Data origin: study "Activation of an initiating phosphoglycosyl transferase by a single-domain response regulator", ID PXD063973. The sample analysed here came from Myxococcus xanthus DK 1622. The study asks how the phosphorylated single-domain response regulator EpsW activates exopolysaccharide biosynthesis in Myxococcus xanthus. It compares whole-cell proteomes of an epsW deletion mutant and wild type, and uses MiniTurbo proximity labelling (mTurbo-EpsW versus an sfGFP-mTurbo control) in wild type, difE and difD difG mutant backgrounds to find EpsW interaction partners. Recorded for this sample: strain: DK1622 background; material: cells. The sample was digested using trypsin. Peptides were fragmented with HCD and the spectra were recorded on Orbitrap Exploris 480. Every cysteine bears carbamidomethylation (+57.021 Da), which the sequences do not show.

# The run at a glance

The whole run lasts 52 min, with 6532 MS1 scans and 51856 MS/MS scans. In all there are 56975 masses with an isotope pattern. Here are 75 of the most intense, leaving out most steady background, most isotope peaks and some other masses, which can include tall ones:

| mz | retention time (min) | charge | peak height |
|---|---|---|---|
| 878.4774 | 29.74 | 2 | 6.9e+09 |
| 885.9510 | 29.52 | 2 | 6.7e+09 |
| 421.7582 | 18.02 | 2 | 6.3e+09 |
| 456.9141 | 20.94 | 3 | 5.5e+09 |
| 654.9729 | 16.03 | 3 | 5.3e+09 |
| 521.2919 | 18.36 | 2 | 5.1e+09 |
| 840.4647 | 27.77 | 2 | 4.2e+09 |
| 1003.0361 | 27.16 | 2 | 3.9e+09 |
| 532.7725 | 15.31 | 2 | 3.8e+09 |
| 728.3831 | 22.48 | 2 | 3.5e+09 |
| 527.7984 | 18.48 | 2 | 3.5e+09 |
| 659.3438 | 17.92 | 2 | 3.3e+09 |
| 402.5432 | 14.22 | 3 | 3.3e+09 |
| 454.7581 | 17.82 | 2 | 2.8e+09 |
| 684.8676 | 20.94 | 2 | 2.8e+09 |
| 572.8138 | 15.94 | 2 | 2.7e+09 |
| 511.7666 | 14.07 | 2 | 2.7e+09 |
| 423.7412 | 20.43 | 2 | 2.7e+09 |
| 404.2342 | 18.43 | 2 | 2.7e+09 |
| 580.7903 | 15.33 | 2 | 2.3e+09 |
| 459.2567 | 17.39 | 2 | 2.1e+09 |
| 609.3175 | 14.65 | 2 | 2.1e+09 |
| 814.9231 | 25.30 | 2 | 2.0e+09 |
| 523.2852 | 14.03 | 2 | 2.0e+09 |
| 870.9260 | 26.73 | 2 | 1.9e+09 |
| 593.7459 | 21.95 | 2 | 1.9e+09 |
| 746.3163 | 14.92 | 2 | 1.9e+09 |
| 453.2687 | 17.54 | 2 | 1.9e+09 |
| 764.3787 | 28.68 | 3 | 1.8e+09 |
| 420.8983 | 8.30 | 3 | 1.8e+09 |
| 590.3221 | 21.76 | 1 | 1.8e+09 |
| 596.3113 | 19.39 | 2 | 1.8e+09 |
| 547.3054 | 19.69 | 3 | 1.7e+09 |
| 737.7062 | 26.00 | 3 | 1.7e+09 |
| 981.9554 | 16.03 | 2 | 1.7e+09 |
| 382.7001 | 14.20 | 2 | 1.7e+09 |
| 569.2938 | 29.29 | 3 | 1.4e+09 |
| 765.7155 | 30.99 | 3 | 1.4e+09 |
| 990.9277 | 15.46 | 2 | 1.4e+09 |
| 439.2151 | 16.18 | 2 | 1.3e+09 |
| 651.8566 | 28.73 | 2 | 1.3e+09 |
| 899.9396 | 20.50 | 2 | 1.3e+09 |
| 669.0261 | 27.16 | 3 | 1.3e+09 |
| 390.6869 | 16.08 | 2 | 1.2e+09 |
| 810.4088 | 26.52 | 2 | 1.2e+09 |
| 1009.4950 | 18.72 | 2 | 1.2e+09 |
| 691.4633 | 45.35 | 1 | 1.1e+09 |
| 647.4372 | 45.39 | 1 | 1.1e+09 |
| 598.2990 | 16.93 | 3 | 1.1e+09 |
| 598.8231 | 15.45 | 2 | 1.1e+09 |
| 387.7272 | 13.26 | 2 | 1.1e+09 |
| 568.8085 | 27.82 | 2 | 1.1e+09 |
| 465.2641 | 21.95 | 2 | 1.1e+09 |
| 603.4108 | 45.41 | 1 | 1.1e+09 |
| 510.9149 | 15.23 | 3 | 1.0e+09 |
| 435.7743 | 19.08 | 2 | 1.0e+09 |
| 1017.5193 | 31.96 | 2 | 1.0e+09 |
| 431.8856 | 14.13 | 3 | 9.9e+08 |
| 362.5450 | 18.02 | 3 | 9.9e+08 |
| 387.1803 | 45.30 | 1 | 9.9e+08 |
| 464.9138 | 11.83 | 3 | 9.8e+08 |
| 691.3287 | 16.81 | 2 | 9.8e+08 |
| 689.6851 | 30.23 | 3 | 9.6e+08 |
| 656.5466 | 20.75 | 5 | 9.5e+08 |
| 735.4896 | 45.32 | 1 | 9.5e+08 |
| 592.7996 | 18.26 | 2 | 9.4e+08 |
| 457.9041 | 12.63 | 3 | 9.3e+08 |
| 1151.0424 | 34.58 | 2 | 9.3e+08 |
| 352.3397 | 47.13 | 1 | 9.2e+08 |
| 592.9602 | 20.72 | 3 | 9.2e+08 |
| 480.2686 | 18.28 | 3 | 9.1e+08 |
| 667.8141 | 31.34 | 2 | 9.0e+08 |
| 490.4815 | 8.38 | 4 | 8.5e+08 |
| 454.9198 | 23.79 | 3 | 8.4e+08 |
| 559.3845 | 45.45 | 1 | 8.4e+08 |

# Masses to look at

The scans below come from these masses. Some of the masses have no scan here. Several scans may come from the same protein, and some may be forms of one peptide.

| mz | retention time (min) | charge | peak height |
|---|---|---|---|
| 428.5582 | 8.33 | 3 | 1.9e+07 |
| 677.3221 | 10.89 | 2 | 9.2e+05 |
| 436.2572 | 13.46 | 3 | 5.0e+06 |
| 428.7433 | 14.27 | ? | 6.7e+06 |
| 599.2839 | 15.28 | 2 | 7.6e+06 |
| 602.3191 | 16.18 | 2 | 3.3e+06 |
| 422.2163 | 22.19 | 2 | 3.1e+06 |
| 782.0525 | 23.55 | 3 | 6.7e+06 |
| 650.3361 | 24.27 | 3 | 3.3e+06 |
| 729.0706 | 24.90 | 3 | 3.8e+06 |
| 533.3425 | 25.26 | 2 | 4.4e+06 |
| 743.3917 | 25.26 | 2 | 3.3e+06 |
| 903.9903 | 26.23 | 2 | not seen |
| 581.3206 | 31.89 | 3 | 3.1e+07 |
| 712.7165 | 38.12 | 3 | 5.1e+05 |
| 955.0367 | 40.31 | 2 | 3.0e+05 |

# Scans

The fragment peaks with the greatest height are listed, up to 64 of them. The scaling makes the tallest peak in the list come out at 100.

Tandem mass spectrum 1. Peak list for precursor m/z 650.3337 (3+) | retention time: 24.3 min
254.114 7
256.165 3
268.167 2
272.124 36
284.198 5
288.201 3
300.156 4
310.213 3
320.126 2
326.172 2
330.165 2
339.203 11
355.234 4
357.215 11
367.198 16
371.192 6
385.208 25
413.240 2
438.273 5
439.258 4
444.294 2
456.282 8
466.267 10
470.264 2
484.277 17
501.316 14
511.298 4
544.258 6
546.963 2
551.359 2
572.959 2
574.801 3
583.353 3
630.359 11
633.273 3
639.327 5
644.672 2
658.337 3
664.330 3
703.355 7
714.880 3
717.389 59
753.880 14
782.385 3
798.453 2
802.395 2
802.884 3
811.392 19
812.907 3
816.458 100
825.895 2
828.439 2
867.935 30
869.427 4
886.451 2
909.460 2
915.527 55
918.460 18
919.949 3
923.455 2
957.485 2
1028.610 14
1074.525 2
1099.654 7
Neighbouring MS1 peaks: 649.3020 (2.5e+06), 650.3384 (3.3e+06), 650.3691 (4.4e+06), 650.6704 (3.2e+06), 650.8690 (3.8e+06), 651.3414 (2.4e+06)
Peak identities: [(664.330, "y6"), (574.801, "y10^2"), (639.327, "y11^2 +E"), (703.355, "y12^2 +Q"), (753.880, "y13^2 +T"), (811.392, "y14^2 +D"), (867.935, "y15^2 +L"), (918.460, "y16^2 +T"), (802.395, "y14-18^2"), (802.884, "y14-17^2"), (909.460, "y16-18^2"), (310.213, "b3-18")]
Match: ITLDTQEQSLRPGMFGR
Assignment confidence: very high
Alternative assignments: -
Source protein: Cobalt-zinc-cadmium resistance protein (MXAN_7438, Q1CVN0)
Further peaks fit a co-eluting peptide: EAALVVSEGGVLR, charge 2, m/z 650.37; its peaks: b3 272.124, b4 385.208, y4 444.294, b5 484.277, y5 501.316, y6 630.359, y7 717.389, y8 816.458, y9 915.527, y10 1028.610, y11 1099.654

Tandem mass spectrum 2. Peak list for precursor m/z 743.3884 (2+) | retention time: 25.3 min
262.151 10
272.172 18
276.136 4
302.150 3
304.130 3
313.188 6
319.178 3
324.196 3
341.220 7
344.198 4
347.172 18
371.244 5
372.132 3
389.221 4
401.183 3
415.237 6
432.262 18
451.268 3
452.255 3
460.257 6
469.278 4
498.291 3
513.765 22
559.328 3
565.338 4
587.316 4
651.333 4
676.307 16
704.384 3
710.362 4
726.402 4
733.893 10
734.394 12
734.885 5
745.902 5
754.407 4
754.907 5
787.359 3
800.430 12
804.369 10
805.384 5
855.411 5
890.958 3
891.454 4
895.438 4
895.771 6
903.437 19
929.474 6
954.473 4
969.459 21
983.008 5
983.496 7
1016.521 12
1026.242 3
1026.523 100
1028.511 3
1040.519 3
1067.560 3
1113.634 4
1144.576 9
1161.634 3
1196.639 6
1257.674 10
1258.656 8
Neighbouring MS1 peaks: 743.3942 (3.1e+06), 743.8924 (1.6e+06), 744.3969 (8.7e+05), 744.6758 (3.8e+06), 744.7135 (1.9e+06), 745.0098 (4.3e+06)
Peak identities: [(371.244, "y3 +PVR"), (587.316, "y5 +SE"), (800.430, "y8 +GGV"), (929.474, "y9 +E"), (1026.523, "y10 +P"), (513.765, "y10^2"), (1196.639, "y12 +GL"), (347.172, "b4"), (460.257, "b5 +L"), (319.178, "a4"), (432.262, "a5"), (734.394, "precursor-18^2"), (734.885, "precursor-17^2"), (276.136, "int. AFG"), (389.221, "int. AFGL"), (415.237, "int. FGLP")]
Match: AAFGLPEGGVSEPVR
Assignment confidence: very high
Alternative assignments: -
Source protein: Peptidylprolyl cis-trans isomerase (MXAN_0468, Q1DF35)

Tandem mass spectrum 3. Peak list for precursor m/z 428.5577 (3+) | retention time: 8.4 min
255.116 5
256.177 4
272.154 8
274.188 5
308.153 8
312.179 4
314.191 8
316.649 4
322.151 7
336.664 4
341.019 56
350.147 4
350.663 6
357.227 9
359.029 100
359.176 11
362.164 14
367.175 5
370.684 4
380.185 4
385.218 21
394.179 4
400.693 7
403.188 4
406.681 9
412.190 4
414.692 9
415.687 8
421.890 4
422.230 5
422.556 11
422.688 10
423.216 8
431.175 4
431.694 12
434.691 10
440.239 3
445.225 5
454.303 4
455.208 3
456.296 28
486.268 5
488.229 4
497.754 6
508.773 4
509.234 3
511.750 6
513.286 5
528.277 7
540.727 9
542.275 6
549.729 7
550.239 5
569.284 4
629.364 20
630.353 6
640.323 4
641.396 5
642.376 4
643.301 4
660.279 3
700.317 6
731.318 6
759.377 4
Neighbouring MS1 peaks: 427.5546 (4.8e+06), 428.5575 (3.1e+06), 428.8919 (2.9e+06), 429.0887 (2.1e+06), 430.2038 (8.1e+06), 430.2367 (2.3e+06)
Peak identities: -
Match: unknown

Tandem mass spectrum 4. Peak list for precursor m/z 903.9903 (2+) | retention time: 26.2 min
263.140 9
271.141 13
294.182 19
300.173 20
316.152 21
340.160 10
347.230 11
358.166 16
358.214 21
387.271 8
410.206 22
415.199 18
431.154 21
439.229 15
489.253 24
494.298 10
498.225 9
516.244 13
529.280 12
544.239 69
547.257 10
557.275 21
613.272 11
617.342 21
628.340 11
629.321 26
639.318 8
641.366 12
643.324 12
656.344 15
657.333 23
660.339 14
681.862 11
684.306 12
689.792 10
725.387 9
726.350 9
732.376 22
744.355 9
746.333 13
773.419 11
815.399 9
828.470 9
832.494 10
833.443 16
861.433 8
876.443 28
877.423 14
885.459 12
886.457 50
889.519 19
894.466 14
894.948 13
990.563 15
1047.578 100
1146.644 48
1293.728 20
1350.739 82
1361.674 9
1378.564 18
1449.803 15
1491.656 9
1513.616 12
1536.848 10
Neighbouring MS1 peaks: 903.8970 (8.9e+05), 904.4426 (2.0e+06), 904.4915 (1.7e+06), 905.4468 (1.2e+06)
Peak identities: [(387.271, "y3 +VLR"), (832.494, "y8"), (889.519, "y9 +G"), (990.563, "y10 +T"), (1047.578, "y11 +G"), (1146.644, "y12 +V"), (1293.728, "y13 +F"), (1350.739, "y14 +G"), (1449.803, "y15 +V"), (1536.848, "y16 +S"), (271.141, "b3 +AQA"), (358.166, "b4 +S"), (340.160, "b4-18"), (439.229, "b5-18"), (643.324, "b7-18")]
Match: AQASVGFVGTGSGTTVVLR
Assignment confidence: very high
Alternative assignments: -
Source protein: Cobalt-zinc-cadmium resistance protein (MXAN_7438, Q1CVN0)

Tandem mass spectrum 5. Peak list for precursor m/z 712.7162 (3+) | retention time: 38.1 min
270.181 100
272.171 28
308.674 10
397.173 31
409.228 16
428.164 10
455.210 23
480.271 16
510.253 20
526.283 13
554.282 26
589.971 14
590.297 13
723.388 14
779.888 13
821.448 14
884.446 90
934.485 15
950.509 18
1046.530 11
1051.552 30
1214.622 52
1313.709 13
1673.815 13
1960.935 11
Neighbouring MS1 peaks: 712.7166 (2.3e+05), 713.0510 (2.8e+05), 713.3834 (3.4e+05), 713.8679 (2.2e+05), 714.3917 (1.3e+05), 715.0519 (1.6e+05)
Peak identities: [(272.171, "y2 +PR"), (409.228, "y3 +H"), (480.271, "y4 +A"), (821.448, "y7 +VLE"), (950.509, "y8 +E"), (1051.552, "y9 +T"), (526.283, "y9^2"), (1214.622, "y10 +Y"), (1313.709, "y11 +V"), (884.446, "y15^2"), (270.181, "b3 +GVL"), (455.210, "int. PLDE"), (554.282, "int. PLDEV")]
Match: GVLVPLDEVYTEVLEAHPR
Assignment confidence: very high
Alternative assignments: -
Source protein: Uncharacterized protein (MXAN_0048, Q1DG92)

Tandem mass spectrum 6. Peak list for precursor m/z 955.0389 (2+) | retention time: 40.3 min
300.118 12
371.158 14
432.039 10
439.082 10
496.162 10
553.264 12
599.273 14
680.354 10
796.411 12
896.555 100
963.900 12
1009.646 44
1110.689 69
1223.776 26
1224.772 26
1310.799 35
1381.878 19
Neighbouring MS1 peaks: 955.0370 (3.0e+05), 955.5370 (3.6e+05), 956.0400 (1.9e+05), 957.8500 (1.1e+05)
Peak identities: [(896.555, "y8"), (1009.646, "y9 +L"), (1110.689, "y10 +T"), (1223.776, "y11 +L"), (1310.799, "y12 +S"), (599.273, "b6"), (300.118, "int. DSP"), (371.158, "int. SPDA"), (1224.772, "y11 13C")]
Match: IDSPDASLTLPVEAVLLR
Assignment confidence: high
Alternative assignments: -
Source protein: Cobalt-zinc-cadmium resistance protein (MXAN_7438, Q1CVN0)

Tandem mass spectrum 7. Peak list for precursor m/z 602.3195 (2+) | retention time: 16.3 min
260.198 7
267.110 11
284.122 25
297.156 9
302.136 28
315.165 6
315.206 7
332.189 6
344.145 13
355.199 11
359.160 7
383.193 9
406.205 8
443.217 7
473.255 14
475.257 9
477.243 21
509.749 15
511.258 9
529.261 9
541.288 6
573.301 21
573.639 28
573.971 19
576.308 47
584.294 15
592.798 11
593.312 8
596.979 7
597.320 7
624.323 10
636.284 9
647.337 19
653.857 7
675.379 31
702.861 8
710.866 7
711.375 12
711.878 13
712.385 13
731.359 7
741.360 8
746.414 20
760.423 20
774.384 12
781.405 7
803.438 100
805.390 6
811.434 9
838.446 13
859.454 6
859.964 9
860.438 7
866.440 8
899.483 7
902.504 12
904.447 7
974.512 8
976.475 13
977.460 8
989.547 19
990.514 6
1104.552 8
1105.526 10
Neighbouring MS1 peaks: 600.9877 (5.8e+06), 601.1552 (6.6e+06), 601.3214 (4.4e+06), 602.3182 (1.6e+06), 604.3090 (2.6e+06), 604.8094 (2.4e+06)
Peak identities: [(406.205, "y4"), (477.243, "y5 +A"), (576.308, "y6 +V"), (675.379, "y7 +V"), (746.414, "y8 +A"), (803.438, "y9 +G"), (902.504, "y10 +V"), (989.547, "y11 +S"), (1104.552, "y12 +D"), (302.136, "b3 +VDS"), (529.261, "b6 +VGA"), (284.122, "b3-18"), (383.193, "b4-18"), (511.258, "b6-18"), (593.312, "precursor-18^2"), (315.165, "int. SVGA")]
Match: VDSVGAVVASGSR
Assignment confidence: very high
Alternative assignments: -
Source protein: Cobalt-zinc-cadmium resistance protein (MXAN_7438, Q1CVN0)

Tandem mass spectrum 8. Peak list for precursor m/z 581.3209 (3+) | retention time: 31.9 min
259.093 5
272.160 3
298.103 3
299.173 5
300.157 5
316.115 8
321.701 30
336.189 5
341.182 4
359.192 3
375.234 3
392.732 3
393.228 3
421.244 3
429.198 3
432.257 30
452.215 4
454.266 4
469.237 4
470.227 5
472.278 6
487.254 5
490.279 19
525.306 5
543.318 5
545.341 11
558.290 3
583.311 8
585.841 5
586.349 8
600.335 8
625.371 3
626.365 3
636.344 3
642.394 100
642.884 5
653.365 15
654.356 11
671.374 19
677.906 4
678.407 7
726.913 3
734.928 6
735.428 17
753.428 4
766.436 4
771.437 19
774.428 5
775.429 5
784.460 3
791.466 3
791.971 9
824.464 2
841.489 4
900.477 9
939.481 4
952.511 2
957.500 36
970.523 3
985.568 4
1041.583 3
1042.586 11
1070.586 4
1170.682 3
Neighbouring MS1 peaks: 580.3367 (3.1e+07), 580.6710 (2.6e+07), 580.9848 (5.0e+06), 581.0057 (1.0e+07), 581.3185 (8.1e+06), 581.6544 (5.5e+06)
Peak identities: [(375.234, "y3 +SLR"), (432.257, "y4 +G"), (545.341, "y5 +I"), (642.394, "y6 +P"), (321.701, "y6^2"), (771.437, "y7 +E"), (900.477, "y8 +E"), (957.500, "y9 +G"), (1070.586, "y10 +L"), (734.928, "y14^2"), (487.254, "b5"), (600.335, "b6 +L"), (671.374, "b7 +A"), (784.460, "b8 +L"), (970.523, "b10 +GE"), (625.371, "y6-17"), (753.428, "y7-18"), (469.237, "b5-18"), (470.227, "b5-17"), (583.311, "b6-17"), (653.365, "b7-18"), (952.511, "b10-18"), (259.093, "int. EE"), (298.103, "int. GEE-18"), (300.157, "int. LGE"), (316.115, "int. GEE"), (359.192, "int. SGTL"), (429.198, "int. LGEE"), (735.428, "y14^2 13C")]
Match: QSGTLLALGEEPIGSLR selected as M+1
Assignment confidence: high
Alternative assignments: -
Source protein: 2-oxoisovalerate dehydrogenase subunit alpha (MXAN_4564, Q1D3P1)
Further peaks fit a co-eluting peptide: SALNALKGPLGNLPAFR, charge 3, m/z 580.34; its peaks: b3 272.160, y3 393.228, y4 490.279, y7 774.428, y10 1041.583

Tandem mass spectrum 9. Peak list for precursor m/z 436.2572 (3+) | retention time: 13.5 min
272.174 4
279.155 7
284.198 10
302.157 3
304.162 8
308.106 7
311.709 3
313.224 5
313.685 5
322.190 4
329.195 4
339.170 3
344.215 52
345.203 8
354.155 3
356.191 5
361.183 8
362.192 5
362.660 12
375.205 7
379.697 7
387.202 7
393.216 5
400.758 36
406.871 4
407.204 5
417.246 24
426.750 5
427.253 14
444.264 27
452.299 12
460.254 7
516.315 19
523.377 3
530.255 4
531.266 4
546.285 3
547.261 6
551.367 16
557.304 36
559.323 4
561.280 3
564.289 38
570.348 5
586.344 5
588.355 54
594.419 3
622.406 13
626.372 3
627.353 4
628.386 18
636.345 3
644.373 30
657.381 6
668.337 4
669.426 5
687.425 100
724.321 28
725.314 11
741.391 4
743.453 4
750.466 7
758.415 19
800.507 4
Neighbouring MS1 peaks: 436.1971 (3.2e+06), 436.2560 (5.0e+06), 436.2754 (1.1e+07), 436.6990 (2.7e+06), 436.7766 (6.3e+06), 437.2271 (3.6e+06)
Peak identities: [(361.183, "y3 +EGR"), (460.254, "y4 +V"), (557.304, "y5 +P"), (279.155, "y5^2"), (452.299, "b4"), (551.367, "b5 +V"), (622.406, "b6 +A"), (311.709, "b6^2"), (750.466, "b7 +Q"), (668.337, "y6-17")]
Match: RPVVVAQPVEGR
Assignment confidence: high
Alternative assignments: -
Source protein: Cobalt-zinc-cadmium resistance protein (MXAN_7438, Q1CVN0)

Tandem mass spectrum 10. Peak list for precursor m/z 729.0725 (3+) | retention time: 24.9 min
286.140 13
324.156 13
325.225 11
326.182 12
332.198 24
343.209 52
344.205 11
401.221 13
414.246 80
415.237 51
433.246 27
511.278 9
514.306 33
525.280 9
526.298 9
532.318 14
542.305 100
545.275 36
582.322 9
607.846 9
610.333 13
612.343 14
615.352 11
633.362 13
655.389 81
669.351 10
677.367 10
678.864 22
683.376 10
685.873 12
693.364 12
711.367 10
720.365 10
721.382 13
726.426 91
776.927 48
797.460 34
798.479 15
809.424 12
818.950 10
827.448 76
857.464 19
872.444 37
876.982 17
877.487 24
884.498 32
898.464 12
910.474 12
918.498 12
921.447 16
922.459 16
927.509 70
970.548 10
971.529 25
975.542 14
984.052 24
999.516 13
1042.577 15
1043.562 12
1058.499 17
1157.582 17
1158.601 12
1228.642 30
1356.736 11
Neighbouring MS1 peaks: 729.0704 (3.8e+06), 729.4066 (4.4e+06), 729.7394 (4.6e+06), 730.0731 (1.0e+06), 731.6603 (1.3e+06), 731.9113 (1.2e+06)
Peak identities: [(343.209, "y3 +PAR"), (414.246, "y4 +A"), (542.305, "y5 +Q"), (655.389, "y6 +L"), (726.426, "y7 +A"), (797.460, "y8 +A"), (884.498, "y9 +S"), (971.529, "y10 +S"), (1042.577, "y11 +A"), (1157.582, "y12 +D"), (1228.642, "y13 +A"), (1356.736, "y14 +K"), (678.864, "y14^2"), (776.927, "y16^2 +PV"), (827.448, "y17^2 +T"), (876.982, "y18^2 +V"), (927.509, "y19^2 +T"), (984.052, "y20^2 +I"), (332.198, "b3 +AFI"), (433.246, "b4 +T"), (532.318, "b5 +V"), (633.362, "b6 +T"), (607.846, "b12^2"), (326.182, "y3-17"), (525.280, "y5-17"), (918.498, "y19-18^2"), (975.542, "y20-17^2"), (415.237, "b4-18"), (514.306, "b5-18"), (615.352, "b6-18"), (685.873, "b14-18^2"), (721.382, "b15-18^2"), (877.487, "b18-18^2"), (325.225, "int. PVK"), (582.322, "int. PVKADA")]
Match: AFITVTPVKADASSAALQAPAR
Assignment confidence: very high
Alternative assignments: -
Source protein: Cobalt-zinc-cadmium resistance protein (MXAN_7438, Q1CVN0)

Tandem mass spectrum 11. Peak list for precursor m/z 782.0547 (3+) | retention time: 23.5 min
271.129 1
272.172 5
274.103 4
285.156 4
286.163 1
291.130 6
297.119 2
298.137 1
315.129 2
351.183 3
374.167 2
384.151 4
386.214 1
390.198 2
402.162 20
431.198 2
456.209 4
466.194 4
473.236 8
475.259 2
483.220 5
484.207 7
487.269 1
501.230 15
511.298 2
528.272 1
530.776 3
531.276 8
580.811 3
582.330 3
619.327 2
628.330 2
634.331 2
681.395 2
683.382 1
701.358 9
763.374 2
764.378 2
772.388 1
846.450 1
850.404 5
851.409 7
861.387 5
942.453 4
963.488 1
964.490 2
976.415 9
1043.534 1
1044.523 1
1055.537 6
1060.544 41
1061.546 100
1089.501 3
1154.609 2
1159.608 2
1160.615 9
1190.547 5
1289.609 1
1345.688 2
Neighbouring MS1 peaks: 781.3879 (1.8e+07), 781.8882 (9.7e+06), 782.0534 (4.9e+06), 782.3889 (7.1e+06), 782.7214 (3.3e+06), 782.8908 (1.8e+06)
Peak identities: [(475.259, "y5"), (701.358, "y7 +PE"), (351.183, "y7^2"), (861.387, "y8 +C"), (431.198, "y8^2"), (976.415, "y9 +D"), (1089.501, "y10 +L"), (1190.547, "y11 +T"), (1289.609, "y12 +V"), (274.103, "b3 +TGD"), (942.453, "b10"), (1055.537, "b11 +L"), (528.272, "b11^2"), (1154.609, "b12 +V"), (628.330, "b13^2 +T"), (386.214, "y4-18"), (456.209, "b5-18"), (619.327, "b13-18^2")]
Match: TGDTVKPGDALVTLDCPEAAASR
Assignment confidence: high
Alternative assignments: -
Source protein: Cobalt-zinc-cadmium resistance protein (MXAN_7438, Q1CVN0)
Further peaks fit a co-eluting peptide: SEGQVPISEFTNPR, charge 2, m/z 780.88; its peaks: y2 272.172, b4 402.162, b5 501.230, y5 634.331, y6 763.374, y7 850.404, y8 963.488, y9 1060.544, y10 1159.608

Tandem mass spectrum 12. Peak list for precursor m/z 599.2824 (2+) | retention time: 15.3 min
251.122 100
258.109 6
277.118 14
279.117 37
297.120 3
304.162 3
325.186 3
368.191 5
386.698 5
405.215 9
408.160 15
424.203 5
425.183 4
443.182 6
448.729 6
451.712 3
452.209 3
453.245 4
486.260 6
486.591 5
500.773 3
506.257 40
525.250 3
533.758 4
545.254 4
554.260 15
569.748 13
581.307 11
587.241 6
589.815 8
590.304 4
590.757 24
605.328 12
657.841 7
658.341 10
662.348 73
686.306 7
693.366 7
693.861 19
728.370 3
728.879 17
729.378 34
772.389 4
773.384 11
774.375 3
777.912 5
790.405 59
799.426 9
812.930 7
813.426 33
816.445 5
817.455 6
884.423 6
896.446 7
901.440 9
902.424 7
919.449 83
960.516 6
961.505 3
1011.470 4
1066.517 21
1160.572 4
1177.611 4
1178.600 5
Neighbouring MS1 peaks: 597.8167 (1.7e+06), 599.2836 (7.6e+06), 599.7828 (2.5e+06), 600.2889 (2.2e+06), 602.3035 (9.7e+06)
Peak identities: [(304.162, "y2 +ER"), (506.257, "y4 +TT"), (605.328, "y5 +V"), (662.348, "y6 +G"), (790.405, "y7 +Q"), (919.449, "y8 +E"), (1066.517, "y9 +F"), (533.758, "y9^2"), (279.117, "b2 +MF"), (408.160, "b3 +E"), (772.389, "y7-18"), (773.384, "y7-17"), (386.698, "y7-18^2"), (901.440, "y8-18"), (902.424, "y8-17"), (451.712, "y8-17^2"), (525.250, "y9-17^2"), (251.122, "a2"), (258.109, "int. EQ"), (277.118, "int. FE")]
Match: MFEQGVTTER
Assignment confidence: very high
Alternative assignments: -
Source protein: Cobalt-zinc-cadmium resistance protein (MXAN_7438, Q1CVN0)

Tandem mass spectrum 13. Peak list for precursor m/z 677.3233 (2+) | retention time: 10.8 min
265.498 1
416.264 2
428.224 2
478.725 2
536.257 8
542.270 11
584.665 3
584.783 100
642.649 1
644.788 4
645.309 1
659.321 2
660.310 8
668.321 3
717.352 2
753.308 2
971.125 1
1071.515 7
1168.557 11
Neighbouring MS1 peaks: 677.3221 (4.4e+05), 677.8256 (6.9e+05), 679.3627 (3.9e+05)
Peak identities: [(416.264, "y3 +LQR"), (717.352, "y6 +GED"), (1071.515, "y9 +PQE"), (536.257, "y9^2"), (1168.557, "y10 +P"), (584.783, "y10^2"), (478.725, "y8-18^2"), (668.321, "precursor-18^2")]
Match: GQPPQEGEDLQR
Assignment confidence: high
Alternative assignments: -
Source protein: Glyoxalase family protein (MXAN_6495, Q1CYA5)

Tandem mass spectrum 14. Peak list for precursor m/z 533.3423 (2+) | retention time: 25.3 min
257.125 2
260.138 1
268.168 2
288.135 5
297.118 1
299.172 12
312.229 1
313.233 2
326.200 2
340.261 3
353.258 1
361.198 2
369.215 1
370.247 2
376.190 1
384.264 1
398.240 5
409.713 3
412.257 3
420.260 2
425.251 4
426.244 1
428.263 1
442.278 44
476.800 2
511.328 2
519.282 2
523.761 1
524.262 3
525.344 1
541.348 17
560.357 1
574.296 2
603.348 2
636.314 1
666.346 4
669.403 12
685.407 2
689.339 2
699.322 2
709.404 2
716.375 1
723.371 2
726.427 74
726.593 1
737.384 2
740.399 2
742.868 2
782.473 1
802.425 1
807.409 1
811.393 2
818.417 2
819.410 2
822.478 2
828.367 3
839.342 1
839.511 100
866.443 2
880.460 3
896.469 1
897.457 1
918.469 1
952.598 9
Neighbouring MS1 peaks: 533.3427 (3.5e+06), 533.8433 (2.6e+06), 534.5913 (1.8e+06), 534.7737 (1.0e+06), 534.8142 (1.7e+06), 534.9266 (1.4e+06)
Peak identities: [(442.278, "y4"), (541.348, "y5 +V"), (669.403, "y6 +Q"), (726.427, "y7 +G"), (839.511, "y8 +L"), (420.260, "y8^2"), (952.598, "y9 +L"), (476.800, "y9^2"), (340.261, "b3 +ILL"), (525.344, "b5 +GQ"), (425.251, "y4-17"), (709.404, "y7-17"), (822.478, "y8-17"), (268.168, "int. PVA"), (299.172, "int. LGQ"), (398.240, "int. LGQV"), (412.257, "int. LLGQ")]
Match: ILLGQVPVAR
Assignment confidence: very high
Alternative assignments: -
Source protein: Lipoprotein (MXAN_5734, Q1D0F2)

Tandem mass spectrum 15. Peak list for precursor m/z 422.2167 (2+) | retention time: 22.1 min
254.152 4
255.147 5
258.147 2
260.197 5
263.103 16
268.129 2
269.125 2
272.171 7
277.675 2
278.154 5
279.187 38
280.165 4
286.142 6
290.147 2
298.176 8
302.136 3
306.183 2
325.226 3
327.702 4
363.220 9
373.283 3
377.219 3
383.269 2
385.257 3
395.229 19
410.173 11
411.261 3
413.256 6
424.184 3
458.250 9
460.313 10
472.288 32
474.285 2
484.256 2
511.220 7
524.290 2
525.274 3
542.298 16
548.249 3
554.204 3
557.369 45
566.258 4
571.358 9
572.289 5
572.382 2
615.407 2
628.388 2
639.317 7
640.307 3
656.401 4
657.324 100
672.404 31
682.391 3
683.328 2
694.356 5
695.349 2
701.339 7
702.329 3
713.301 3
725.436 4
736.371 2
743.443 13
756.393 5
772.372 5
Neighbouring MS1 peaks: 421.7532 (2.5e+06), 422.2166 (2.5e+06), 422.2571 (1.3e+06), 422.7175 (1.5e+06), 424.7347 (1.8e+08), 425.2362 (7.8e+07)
Peak identities: [(395.229, "y3 +FTK"), (542.298, "y4 +F"), (657.324, "y5 +D"), (756.393, "y6 +V"), (302.136, "b3 +SVD"), (377.219, "y3-18"), (524.290, "y4-18"), (525.274, "y4-17"), (639.317, "y5-18"), (410.173, "int. DFF"), (511.220, "int. DFFT")]
Match: SVDFFTK
Assignment confidence: very high
Alternative assignments: -
Source protein: Glyoxalase family protein (MXAN_6057, Q1CZI1)

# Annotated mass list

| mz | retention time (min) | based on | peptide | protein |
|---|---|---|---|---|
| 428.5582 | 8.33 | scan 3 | unassigned | - |
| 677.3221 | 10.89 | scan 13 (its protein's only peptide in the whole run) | GQPPQEGEDLQR | Glyoxalase family protein (Q1CYA5) (rests on one peptide) |
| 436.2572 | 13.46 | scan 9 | RPVVVAQPVEGR | Cobalt-zinc-cadmium resistance protein (Q1CVN0) |
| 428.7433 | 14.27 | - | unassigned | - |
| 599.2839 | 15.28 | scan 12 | MFEQGVTTER | Cobalt-zinc-cadmium resistance protein (Q1CVN0) |
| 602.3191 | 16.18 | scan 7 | VDSVGAVVASGSR | Cobalt-zinc-cadmium resistance protein (Q1CVN0) |
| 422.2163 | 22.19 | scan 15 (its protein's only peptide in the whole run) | SVDFFTK | Glyoxalase family protein (Q1CZI1) (rests on one peptide) |
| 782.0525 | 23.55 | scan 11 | TGDTVKPGDALVTLDCPEAAASR | Cobalt-zinc-cadmium resistance protein (Q1CVN0) |
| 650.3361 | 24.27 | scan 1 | ITLDTQEQSLRPGMFGR | Cobalt-zinc-cadmium resistance protein (Q1CVN0) |
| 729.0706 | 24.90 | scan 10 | AFITVTPVKADASSAALQAPAR | Cobalt-zinc-cadmium resistance protein (Q1CVN0) |
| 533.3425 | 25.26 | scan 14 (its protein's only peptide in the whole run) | ILLGQVPVAR | Lipoprotein (Q1D0F2) (rests on one peptide) |
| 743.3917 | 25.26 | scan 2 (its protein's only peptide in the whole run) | AAFGLPEGGVSEPVR | Peptidylprolyl cis-trans isomerase (Q1DF35) (rests on one peptide) |
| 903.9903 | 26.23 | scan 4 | AQASVGFVGTGSGTTVVLR | Cobalt-zinc-cadmium resistance protein (Q1CVN0) |
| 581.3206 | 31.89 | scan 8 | QSGTLLALGEEPIGSLR selected as M+1 | 2-oxoisovalerate dehydrogenase subunit alpha (Q1D3P1) |
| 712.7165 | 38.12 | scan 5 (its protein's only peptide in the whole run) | GVLVPLDEVYTEVLEAHPR | Uncharacterized protein (Q1DG92) (rests on one peptide) |
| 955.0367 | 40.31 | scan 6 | IDSPDASLTLPVEAVLLR | Cobalt-zinc-cadmium resistance protein (Q1CVN0) |

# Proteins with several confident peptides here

- Scans 1, 4, 6, 7, 9, 10, 11 and 12: 8 peptides of Cobalt-zinc-cadmium resistance protein (MXAN_7438, Q1CVN0). These scans cover residues 47-68, 94-116, 139-148, 167-185, 254-266, 272-288, 291-308 and 327-338 of its 367 residues.